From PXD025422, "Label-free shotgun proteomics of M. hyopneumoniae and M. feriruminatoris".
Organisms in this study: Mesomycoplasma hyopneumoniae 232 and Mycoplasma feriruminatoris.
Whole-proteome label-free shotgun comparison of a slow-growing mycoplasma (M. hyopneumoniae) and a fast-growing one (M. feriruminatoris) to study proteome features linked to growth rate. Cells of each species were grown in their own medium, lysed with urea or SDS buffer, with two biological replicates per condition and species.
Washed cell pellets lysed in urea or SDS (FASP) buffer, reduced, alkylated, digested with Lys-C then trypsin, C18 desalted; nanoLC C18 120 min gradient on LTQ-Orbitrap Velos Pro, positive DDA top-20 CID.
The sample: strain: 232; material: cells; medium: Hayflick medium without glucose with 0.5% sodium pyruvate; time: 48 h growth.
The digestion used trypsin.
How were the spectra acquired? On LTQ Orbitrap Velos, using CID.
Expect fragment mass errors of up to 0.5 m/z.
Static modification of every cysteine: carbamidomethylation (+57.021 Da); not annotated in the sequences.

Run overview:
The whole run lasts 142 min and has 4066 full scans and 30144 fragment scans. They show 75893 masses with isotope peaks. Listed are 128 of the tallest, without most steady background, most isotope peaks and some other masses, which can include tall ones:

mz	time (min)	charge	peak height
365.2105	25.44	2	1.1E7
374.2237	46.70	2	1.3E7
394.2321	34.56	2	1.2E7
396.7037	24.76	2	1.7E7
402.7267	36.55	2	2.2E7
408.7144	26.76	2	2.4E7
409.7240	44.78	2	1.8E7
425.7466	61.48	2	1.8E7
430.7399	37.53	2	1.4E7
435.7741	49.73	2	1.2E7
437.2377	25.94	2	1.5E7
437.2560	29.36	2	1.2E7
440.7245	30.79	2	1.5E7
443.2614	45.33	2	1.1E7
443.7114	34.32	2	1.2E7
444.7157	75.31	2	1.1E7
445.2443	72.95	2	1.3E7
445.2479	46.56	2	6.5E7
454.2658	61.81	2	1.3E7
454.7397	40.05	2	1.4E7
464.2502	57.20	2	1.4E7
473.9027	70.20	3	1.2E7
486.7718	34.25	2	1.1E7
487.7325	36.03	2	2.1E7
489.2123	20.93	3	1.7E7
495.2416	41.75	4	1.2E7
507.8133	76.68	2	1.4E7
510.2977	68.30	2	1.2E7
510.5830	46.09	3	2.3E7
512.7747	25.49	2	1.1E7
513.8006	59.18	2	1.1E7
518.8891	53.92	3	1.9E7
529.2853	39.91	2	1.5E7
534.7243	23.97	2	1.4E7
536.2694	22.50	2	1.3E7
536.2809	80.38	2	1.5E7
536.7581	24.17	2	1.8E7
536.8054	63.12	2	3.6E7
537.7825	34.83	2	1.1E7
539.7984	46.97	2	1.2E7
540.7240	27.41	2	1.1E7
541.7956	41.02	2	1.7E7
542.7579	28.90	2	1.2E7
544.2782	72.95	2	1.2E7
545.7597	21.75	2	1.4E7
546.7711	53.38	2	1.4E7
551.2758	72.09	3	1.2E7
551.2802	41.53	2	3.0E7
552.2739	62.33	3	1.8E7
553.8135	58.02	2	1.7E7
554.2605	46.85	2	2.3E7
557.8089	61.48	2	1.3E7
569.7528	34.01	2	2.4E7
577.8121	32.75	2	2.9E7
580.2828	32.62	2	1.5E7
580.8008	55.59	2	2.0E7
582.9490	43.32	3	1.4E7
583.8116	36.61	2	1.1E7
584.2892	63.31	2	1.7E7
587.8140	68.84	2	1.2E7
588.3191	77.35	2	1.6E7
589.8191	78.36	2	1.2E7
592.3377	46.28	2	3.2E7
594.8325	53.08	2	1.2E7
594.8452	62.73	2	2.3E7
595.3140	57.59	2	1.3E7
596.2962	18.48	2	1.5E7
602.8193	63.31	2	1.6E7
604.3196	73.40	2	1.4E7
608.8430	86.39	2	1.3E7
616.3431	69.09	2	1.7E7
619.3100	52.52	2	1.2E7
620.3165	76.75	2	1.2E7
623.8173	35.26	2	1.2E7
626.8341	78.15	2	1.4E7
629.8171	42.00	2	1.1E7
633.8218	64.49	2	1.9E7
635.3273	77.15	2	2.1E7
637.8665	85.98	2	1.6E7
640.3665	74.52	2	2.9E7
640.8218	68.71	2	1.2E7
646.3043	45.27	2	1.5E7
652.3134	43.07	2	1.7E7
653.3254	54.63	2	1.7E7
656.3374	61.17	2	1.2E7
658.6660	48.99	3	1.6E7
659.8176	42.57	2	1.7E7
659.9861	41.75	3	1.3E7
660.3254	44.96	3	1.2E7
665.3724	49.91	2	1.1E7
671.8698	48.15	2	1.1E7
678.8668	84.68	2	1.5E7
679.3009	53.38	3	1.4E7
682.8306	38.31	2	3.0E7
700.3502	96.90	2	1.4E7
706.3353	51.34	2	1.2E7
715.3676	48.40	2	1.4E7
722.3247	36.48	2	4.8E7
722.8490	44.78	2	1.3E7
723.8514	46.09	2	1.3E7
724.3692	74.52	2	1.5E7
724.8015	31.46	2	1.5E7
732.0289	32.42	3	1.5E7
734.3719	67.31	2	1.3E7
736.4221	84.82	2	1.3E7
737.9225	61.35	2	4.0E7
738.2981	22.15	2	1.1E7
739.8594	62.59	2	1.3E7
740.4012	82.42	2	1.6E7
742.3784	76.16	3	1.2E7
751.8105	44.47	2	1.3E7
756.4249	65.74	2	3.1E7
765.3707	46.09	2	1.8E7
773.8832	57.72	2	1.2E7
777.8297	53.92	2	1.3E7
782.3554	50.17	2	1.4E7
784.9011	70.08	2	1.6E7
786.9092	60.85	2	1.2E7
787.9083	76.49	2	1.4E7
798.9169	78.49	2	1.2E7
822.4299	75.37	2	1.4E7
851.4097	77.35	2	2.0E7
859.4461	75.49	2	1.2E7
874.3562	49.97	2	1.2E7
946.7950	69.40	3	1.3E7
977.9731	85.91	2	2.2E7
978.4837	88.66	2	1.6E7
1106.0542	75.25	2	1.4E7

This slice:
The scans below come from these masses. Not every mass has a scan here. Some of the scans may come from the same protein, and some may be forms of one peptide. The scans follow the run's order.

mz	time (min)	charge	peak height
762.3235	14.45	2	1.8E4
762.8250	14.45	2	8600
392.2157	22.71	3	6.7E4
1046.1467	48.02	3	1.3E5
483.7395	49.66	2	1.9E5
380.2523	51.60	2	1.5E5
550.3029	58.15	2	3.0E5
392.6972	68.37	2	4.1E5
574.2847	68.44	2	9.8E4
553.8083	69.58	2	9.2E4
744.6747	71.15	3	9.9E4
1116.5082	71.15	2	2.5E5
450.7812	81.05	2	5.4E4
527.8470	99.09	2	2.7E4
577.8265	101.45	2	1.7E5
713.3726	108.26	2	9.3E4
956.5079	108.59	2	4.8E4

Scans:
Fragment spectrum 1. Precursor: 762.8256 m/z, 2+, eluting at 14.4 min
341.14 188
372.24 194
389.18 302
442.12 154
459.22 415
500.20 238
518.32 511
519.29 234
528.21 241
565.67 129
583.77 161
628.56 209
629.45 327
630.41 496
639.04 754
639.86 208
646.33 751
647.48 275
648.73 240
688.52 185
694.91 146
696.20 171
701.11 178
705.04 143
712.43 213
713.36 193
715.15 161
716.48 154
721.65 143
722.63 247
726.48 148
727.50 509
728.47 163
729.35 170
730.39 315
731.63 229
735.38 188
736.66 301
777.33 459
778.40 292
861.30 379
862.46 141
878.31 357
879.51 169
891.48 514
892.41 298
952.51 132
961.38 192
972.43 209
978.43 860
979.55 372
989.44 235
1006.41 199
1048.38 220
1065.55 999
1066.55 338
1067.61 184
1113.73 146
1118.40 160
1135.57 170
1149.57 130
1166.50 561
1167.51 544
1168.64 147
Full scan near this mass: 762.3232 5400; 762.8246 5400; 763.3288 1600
Ranking:
* DNQTSSNMQENQK at M+1, 0.99
Protein: Uncharacterized protein (mhp539, Q600B7, Mesomycoplasma hyopneumoniae)
Marked peaks:
341.14  b3-NH3
372.24  y3-NH3
389.18  y3
442.12  b4-NH3
459.22  b4
518.32  y4
519.29  y4 isotope
528.21  b5-H2O
583.77  y10^2
646.33  y5
647.48  y5 isotope
705.04  y12^2
729.35  b7-H2O
777.33  y6
778.40  y6 isotope
861.30  b8-NH3
862.46  b8-NH3 isotope
878.31  b8
891.48  y7
892.41  y7 isotope
961.38  y8-NH3
978.43  y8
979.55  y8 isotope
989.44  b9-NH3
1006.41  b9
1065.55  y9
1066.55  y9 isotope
1118.40  b10-NH3
1135.57  b10
1166.50  y10

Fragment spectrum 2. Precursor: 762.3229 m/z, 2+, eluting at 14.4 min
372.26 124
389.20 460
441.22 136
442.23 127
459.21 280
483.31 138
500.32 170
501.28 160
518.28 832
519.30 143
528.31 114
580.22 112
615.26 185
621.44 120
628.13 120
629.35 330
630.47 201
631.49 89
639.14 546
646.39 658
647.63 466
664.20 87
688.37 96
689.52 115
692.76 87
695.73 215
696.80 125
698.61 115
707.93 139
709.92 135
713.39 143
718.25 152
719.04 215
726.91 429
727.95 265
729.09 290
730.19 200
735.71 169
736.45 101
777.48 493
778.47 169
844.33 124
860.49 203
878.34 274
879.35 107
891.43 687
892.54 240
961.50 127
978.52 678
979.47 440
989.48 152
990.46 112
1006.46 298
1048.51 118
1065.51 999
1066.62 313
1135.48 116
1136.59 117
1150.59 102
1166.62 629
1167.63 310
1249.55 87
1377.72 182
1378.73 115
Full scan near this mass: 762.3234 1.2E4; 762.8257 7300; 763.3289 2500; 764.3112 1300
Ranking:
* DNQTSSNMQENQK, 0.99
Protein: Uncharacterized protein (mhp539, Q600B7, Mesomycoplasma hyopneumoniae)
Marked peaks:
372.26  y3-NH3
389.20  y3
441.22  b4-H2O
459.21  b4
500.32  y4-H2O
518.28  y4
519.30  y4 isotope
528.31  b5-H2O
615.26  b6-H2O
629.35  y5-NH3
646.39  y5
777.48  y6
778.47  y6 isotope
878.34  b8
879.35  b8 isotope
891.43  y7
892.54  y7 isotope
978.52  y8
979.47  y8 isotope
989.48  b9-NH3
990.46  b9-NH3 isotope
1006.46  b9
1048.51  y9-NH3
1065.51  y9
1066.62  y9 isotope
1135.48  b10
1166.62  y10
1167.63  y10 isotope
1249.55  b11
1377.72  b12
1378.73  b12 isotope

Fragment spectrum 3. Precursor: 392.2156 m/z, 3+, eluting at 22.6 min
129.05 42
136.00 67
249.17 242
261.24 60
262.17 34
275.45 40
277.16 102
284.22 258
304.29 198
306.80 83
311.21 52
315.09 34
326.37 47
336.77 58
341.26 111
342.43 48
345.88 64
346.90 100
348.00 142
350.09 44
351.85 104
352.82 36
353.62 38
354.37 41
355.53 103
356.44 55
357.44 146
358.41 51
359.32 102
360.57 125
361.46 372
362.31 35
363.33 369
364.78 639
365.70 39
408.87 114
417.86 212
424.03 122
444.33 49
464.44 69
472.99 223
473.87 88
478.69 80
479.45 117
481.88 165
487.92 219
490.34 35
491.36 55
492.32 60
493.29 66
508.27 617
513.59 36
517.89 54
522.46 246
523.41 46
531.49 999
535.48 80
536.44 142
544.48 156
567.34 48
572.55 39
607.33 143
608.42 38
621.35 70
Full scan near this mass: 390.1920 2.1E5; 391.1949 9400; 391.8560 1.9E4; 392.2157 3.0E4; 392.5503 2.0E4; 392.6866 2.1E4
Ranking: not identified

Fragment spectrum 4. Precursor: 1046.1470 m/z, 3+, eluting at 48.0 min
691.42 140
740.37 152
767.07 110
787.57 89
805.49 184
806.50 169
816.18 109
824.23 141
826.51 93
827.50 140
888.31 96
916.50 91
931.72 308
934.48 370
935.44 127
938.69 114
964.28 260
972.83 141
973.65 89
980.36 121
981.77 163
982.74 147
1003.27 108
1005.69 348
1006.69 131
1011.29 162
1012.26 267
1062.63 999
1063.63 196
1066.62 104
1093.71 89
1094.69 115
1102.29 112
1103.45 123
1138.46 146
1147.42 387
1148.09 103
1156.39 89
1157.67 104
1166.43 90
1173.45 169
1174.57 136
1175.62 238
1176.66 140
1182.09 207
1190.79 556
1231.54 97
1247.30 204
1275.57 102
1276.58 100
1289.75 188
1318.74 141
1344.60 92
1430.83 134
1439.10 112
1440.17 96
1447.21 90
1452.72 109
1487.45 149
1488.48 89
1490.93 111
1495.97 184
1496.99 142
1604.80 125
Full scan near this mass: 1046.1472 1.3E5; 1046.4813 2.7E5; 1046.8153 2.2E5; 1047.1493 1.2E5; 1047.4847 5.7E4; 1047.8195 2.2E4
Ranking:
* LTNNSNLSSENTSQNNENLGAENSENTIK, 0.99
Protein: Uncharacterized protein (mhp539, Q600B7, Mesomycoplasma hyopneumoniae)
Marked peaks:
691.42  y6
767.07  y14^2
805.49  y7
824.23  y15^2
826.51  b8-H2O
827.50  b8-NH3
888.31  y16^2
916.50  y8-H2O
931.72  y17^2
934.48  y8
935.44  y8 isotope
981.77  b18^2
1005.69  y9
1006.69  y9 isotope
1062.63  y10
1063.63  y10 isotope
1066.62  b20^2
1102.29  b21^2
1147.42  y21^2
1175.62  y11
1176.66  y11 isotope
1190.79  y22^2
1247.30  y23^2
1275.57  b12
1276.58  b12 isotope
1289.75  y12
1490.93  b14
1495.97  b28^2
1604.80  b15

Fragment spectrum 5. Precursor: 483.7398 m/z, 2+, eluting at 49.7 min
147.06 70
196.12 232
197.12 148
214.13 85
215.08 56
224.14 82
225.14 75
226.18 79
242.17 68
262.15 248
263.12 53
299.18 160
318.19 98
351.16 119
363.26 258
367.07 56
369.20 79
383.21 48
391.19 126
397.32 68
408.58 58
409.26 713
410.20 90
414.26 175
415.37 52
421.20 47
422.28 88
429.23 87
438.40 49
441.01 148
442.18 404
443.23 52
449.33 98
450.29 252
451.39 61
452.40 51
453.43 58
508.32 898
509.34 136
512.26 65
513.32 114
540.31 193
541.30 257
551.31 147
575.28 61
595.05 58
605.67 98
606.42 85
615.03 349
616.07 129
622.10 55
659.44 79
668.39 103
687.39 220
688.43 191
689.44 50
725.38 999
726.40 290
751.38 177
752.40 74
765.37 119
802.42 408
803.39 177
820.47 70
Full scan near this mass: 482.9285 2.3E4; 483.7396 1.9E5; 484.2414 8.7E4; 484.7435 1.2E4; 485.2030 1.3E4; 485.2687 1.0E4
Ranking:
* QIGCVFDK, 0.99
Protein: Uncharacterized protein (mhp539, Q600B7, Mesomycoplasma hyopneumoniae)
Marked peaks:
147.06  y1
214.13  a2
224.14  b2-H2O
242.17  b2
262.15  y2
299.18  b3
363.26  y6^2
391.19  y3-H2O
409.26  y3
410.20  y3 isotope
442.18  b4-NH3
443.23  b4-NH3 isotope
508.32  y4
509.34  y4 isotope
540.31  b5-H2O
541.30  b5-NH3
668.39  y5
687.39  b6-H2O
725.38  y6
726.40  y6 isotope
802.42  b7-H2O

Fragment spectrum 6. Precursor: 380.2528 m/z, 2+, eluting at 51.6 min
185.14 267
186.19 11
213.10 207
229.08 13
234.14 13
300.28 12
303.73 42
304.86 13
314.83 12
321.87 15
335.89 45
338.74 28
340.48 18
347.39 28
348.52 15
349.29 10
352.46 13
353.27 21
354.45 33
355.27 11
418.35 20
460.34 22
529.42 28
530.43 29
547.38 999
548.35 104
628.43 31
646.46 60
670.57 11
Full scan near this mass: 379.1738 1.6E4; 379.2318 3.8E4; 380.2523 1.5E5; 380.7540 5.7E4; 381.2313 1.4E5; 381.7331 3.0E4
Ranking:
* LVSLISK, 0.98
Protein: Uncharacterized protein (mhp539, Q600B7, Mesomycoplasma hyopneumoniae)
Marked peaks:
185.14  a2
213.10  b2
234.14  y2
347.39  y3
460.34  y4
529.42  y5-H2O
530.43  y5-NH3
547.38  y5
548.35  y5 isotope
628.43  y6-H2O
646.46  y6

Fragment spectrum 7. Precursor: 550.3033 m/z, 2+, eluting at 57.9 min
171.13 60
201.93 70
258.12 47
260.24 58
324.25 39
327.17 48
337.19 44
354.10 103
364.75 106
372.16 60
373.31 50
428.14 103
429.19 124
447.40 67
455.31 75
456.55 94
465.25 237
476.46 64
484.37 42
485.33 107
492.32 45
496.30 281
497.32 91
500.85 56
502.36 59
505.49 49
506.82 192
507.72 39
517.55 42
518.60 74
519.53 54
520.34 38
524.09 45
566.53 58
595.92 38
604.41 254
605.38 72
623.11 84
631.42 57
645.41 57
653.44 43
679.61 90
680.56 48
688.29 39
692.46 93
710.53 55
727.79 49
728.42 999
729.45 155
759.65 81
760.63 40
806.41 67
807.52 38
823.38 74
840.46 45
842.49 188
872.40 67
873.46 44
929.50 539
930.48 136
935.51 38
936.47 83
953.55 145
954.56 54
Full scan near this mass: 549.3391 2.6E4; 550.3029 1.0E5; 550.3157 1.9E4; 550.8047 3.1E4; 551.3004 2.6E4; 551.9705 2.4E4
Ranking:
* GISNPEEIIK, 0.99
Protein: Uncharacterized protein (mhp539, Q600B7, Mesomycoplasma hyopneumoniae)
Marked peaks:
171.13  b2
258.12  b3
260.24  y2
354.10  b4-H2O
364.75  y6^2
372.16  b4
465.25  y8^2
484.37  y4-H2O
485.33  y4-NH3
502.36  y4
631.42  y5
728.42  y6
729.45  y6 isotope
823.38  b8-NH3
840.46  b8
842.49  y7
929.50  y8
930.48  y8 isotope
935.51  b9-H2O
936.47  b9-NH3
953.55  b9
954.56  b9 isotope

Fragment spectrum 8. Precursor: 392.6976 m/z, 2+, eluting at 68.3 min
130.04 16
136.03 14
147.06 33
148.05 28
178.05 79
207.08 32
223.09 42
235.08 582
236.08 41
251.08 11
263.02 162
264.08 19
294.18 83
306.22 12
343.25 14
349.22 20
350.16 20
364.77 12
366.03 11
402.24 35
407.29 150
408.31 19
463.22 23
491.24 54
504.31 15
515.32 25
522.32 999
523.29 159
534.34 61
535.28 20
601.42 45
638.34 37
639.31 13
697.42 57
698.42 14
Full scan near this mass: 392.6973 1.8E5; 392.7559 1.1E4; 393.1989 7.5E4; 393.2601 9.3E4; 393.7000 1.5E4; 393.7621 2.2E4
Ranking: no peptide assigned

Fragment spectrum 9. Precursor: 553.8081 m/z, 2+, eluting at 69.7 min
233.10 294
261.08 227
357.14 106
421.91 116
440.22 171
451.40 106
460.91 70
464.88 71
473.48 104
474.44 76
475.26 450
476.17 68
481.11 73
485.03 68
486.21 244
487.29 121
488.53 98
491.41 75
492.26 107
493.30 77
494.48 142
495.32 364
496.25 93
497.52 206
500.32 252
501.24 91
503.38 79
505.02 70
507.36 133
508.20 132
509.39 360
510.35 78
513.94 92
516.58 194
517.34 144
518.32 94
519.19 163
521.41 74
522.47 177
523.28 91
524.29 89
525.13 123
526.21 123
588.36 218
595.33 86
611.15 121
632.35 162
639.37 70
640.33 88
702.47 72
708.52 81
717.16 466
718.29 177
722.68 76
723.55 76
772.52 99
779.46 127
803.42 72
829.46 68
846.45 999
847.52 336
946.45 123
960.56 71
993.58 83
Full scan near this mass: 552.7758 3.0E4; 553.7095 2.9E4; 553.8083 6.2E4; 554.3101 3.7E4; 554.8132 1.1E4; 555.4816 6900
Ranking:
* LFEELSIQK, 0.95
Protein: Uncharacterized protein (mhp539, Q600B7, Mesomycoplasma hyopneumoniae)
Marked peaks:
233.10  a2
261.08  b2
475.26  y4
476.17  y4 isotope
497.52  y8^2
519.19  b4
588.36  y5
632.35  b5
829.46  y7-NH3
846.45  y7
847.52  y7 isotope
960.56  b8
993.58  y8

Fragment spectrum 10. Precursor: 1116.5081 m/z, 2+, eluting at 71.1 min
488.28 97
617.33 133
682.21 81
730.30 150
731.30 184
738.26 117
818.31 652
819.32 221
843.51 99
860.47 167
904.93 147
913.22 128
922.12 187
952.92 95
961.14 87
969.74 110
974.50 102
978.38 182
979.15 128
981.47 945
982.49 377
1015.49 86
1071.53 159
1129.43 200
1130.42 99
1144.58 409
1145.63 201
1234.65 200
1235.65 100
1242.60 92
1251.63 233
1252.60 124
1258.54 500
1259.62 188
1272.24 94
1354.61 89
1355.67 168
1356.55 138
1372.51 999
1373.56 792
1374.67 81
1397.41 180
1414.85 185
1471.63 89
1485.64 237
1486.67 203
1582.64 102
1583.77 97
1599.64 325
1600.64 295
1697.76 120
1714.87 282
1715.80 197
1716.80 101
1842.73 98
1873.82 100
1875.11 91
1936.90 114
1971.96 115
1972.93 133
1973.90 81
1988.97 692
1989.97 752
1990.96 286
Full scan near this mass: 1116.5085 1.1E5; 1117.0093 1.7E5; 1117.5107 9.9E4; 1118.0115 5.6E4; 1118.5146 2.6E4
Ranking:
* YIIQDNINNYYSNEEDPK, 0.99
Protein: Uncharacterized protein (mhp539, Q600B7, Mesomycoplasma hyopneumoniae)
Marked peaks:
488.28  y4
617.33  y5
730.30  b6-NH3
731.30  y6
818.31  y7
819.32  y7 isotope
843.51  b7-NH3
860.47  b7
922.12  y15^2
974.50  b8
978.38  y16^2
981.47  y8
982.49  y8 isotope
1071.53  b9-NH3
1144.58  y9
1145.63  y9 isotope
1234.65  b10-NH3
1235.65  b10-NH3 isotope
1251.63  b10
1252.60  b10 isotope
1258.54  y10
1259.62  y10 isotope
1354.61  y11-H2O
1372.51  y11
1373.56  y11 isotope
1414.85  b11
1485.64  y12
1486.67  y12 isotope
1582.64  y13-NH3
1583.77  y13-NH3 isotope
1599.64  y13
1600.64  y13 isotope
1697.76  y14-NH3
1714.87  y14
1715.80  y14 isotope
1842.73  y15
1873.82  b15
1971.96  b16-NH3
1972.93  b16-NH3 isotope
1988.97  b16
1989.97  b16 isotope

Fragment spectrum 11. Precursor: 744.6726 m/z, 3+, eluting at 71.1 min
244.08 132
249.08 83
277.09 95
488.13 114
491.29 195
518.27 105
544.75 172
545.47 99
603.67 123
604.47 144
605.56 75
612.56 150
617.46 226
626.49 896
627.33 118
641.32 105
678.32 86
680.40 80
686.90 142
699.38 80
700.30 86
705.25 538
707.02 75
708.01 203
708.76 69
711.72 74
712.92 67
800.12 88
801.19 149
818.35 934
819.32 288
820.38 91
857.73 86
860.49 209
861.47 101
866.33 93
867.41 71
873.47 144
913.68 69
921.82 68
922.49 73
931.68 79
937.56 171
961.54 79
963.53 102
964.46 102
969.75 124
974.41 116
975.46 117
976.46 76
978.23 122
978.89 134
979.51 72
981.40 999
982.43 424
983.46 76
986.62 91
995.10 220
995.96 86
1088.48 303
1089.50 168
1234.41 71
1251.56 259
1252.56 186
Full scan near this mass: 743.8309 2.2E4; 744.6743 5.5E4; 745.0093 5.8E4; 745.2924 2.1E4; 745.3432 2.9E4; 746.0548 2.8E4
Same neutral mass as scan 10, at another charge and at about the same time. Shared peaks include scan 10's b7, b8, b10, y4, y7, y8 and y15^2.
Ranking:
* YIIQDNINNYYSNEEDPK, 0.99
Protein: Uncharacterized protein (mhp539, Q600B7, Mesomycoplasma hyopneumoniae)
Marked peaks:
244.08  y2
249.08  a2
277.09  b2
488.13  y4
491.29  y8^2
518.27  b4
544.75  b9^2
617.46  b10-H2O^2 or y5
626.49  b10^2
686.90  y11^2
708.01  b11^2
818.35  y7
819.32  y7 isotope
857.73  y14^2
860.49  b7
861.47  b7 isotope
921.82  y15^2
937.56  b15^2
974.41  b8
978.89  y16^2
981.40  y8
982.43  y8 isotope
995.10  b16^2
1088.48  b9
1089.50  b9 isotope
1251.56  b10
1252.56  b10 isotope

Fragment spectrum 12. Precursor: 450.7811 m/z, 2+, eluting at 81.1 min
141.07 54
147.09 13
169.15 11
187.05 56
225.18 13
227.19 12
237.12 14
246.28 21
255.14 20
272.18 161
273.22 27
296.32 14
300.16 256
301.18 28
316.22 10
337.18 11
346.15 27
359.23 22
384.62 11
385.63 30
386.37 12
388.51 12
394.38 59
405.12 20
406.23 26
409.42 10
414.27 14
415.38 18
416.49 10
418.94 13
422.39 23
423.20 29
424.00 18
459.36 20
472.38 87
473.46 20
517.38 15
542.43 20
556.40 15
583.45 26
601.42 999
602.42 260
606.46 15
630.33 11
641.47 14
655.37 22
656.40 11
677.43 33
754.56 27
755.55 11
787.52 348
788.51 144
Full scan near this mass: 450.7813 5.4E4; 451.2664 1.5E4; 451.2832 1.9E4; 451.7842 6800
Ranking:
* IWEILVK, 0.95
Protein: Uncharacterized protein (mhp539, Q600B7, Mesomycoplasma hyopneumoniae)
Marked peaks:
246.28  y2
272.18  a2
300.16  b2
359.23  y3
394.38  y6^2
472.38  y4
473.46  y4 isotope
583.45  y5-H2O
601.42  y5
602.42  y5 isotope
655.37  b5
656.40  b5 isotope
754.56  b6
755.55  b6 isotope
787.52  y6
788.51  y6 isotope

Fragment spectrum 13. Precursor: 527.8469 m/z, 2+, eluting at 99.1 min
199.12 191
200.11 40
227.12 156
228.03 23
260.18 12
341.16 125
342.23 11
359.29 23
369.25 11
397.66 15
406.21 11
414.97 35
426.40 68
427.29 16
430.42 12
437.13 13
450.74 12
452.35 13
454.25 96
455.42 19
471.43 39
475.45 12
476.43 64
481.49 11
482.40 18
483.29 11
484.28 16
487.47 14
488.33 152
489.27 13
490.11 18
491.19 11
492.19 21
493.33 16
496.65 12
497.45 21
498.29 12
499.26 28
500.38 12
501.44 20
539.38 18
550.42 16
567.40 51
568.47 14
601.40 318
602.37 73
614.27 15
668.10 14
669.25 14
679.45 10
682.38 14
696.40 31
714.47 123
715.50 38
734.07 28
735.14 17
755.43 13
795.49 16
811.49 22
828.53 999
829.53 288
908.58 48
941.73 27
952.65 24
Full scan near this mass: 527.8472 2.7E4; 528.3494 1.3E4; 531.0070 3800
Ranking:
* LINILEVIK, 0.99
Protein: Ribosomal RNA small subunit methyltransferase I (rsmI, Q601T3, Mesomycoplasma hyopneumoniae)
Marked peaks:
199.12  a2
227.12  b2
341.16  b3
359.29  y3
414.97  y7^2
426.40  a4
454.25  b4
455.42  b4 isotope
488.33  y4
489.27  y4 isotope
567.40  b5
568.47  b5 isotope
601.40  y5
602.37  y5 isotope
696.40  b6
714.47  y6
715.50  y6 isotope
811.49  y7-NH3
828.53  y7
829.53  y7 isotope
908.58  b8
941.73  y8

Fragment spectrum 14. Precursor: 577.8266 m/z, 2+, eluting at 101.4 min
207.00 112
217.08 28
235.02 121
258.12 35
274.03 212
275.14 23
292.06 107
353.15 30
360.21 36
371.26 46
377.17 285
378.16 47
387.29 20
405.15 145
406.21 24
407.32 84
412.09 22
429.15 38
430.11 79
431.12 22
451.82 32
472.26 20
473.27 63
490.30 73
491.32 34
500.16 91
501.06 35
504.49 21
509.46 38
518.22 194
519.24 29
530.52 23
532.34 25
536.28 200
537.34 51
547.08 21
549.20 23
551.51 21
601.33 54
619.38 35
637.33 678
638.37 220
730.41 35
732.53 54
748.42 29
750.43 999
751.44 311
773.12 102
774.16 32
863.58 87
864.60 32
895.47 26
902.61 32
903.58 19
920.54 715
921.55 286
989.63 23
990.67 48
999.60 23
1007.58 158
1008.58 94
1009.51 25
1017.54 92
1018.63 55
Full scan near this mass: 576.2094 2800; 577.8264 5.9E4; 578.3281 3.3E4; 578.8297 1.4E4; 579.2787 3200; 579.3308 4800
Ranking:
* FSGLLTEFLK, 0.99
Protein: Uncharacterized protein (mhp539, Q600B7, Mesomycoplasma hyopneumoniae)
Marked peaks:
207.00  a2
217.08  b2-H2O
235.02  b2
274.03  b3-H2O
292.06  b3
377.17  a4
387.29  b4-H2O
405.15  b4
406.21  b4 isotope
407.32  y3
490.30  a5
518.22  b5
536.28  y4
537.34  y4 isotope
601.33  b6-H2O
637.33  y5
638.37  y5 isotope
730.41  b7-H2O
748.42  b7
750.43  y6
751.44  y6 isotope
863.58  y7
864.60  y7 isotope
895.47  b8
902.61  y8-H2O
920.54  y8
921.55  y8 isotope
989.63  y9-H2O
1007.58  y9

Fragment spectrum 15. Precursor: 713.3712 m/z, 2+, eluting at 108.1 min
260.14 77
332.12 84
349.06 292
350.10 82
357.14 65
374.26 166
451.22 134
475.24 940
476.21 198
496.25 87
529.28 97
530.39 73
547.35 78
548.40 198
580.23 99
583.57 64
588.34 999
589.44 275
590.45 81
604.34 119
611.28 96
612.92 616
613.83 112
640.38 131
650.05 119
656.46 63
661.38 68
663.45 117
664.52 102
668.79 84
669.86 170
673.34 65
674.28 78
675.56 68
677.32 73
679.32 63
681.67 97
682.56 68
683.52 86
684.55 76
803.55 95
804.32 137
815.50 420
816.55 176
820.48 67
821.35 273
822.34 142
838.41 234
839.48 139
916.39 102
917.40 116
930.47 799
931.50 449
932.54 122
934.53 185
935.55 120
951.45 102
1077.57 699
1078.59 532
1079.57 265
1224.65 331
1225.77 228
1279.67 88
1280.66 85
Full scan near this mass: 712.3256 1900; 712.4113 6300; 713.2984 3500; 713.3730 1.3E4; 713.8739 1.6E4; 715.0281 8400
Ranking:
* SNFFDNILTNLK, 0.99
Protein: Uncharacterized protein (mhp539, Q600B7, Mesomycoplasma hyopneumoniae)
Marked peaks:
260.14  y2
332.12  b3-NH3
349.06  b3
350.10  b3 isotope
357.14  y3-NH3
374.26  y3
475.24  y4
476.21  y4 isotope
496.25  b4
588.34  y5
589.44  y5 isotope
611.28  b5
612.92  y10^2
669.86  y11^2
815.50  y7
816.55  y7 isotope
820.48  b7-H2O
821.35  b7-NH3
822.34  b7-NH3 isotope
838.41  b7
839.48  b7 isotope
930.47  y8
931.50  y8 isotope
951.45  b8
1077.57  y9
1078.59  y9 isotope
1224.65  y10
1225.77  y10 isotope
1279.67  b11
1280.66  b11 isotope

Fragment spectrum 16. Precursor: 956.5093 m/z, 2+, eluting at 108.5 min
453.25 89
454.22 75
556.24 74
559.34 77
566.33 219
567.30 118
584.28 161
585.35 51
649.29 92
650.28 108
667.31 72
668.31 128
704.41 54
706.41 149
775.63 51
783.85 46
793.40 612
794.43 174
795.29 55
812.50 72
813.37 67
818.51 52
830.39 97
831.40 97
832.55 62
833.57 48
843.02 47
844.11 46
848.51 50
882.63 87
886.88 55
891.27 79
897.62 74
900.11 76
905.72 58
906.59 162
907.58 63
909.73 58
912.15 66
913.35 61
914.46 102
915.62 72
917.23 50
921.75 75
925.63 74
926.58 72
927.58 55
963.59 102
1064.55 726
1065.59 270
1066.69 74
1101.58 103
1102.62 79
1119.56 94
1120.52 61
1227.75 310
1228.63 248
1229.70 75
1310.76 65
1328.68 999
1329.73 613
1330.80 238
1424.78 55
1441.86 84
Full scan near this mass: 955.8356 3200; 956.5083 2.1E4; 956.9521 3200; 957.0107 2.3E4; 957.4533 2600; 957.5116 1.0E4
Ranking:
* ELNNITYTGISFADLLK, 0.99
Protein: Uncharacterized protein (mhp539, Q600B7, Mesomycoplasma hyopneumoniae)
Marked peaks:
453.25  b4-H2O
556.24  a5
559.34  y5
566.33  b5-H2O
584.28  b5
585.35  b5 isotope
667.31  b6-H2O
668.31  b6-NH3
706.41  y6
793.40  y7
794.43  y7 isotope
830.39  b7-H2O
848.51  b7
906.59  y8
907.58  y8 isotope
963.59  y9
1064.55  y10
1065.59  y10 isotope
1101.58  b10-H2O
1119.56  b10
1120.52  b10 isotope
1227.75  y11
1228.63  y11 isotope
1310.76  y12-H2O
1328.68  y12
1329.73  y12 isotope
1441.86  y13

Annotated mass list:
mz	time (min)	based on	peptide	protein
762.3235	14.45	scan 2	DNQTSSNMQENQK	mhp539
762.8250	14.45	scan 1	DNQTSSNMQENQK at M+1	mhp539
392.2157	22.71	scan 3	unlabelled	-
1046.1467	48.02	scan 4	LTNNSNLSSENTSQNNENLGAENSENTIK	mhp539
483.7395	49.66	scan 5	QIGCVFDK	mhp539
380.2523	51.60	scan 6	LVSLISK	mhp539
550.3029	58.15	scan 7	GISNPEEIIK	mhp539
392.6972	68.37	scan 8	unlabelled	-
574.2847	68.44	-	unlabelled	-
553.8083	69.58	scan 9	LFEELSIQK	mhp539
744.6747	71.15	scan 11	YIIQDNINNYYSNEEDPK	mhp539
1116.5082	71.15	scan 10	YIIQDNINNYYSNEEDPK	mhp539
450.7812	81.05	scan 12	IWEILVK	mhp539
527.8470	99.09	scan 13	LINILEVIK	rsmI
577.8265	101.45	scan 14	FSGLLTEFLK	mhp539
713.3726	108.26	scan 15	SNFFDNILTNLK	mhp539
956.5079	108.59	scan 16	ELNNITYTGISFADLLK	mhp539

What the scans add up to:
- Scans 1, 2, 4, 5, 6, 7, 9, 10, 11, 12, 14, 15 and 16: 11 peptides of Uncharacterized protein (mhp539, Q600B7, Mesomycoplasma hyopneumoniae). These scans cover residues 1365-1382, 1389-1417, 1431-1437, 1468-1475, 1484-1490, 1514-1522, 1567-1589, 1645-1654, 1690-1701 and 1783-1799 of its 1973 residues.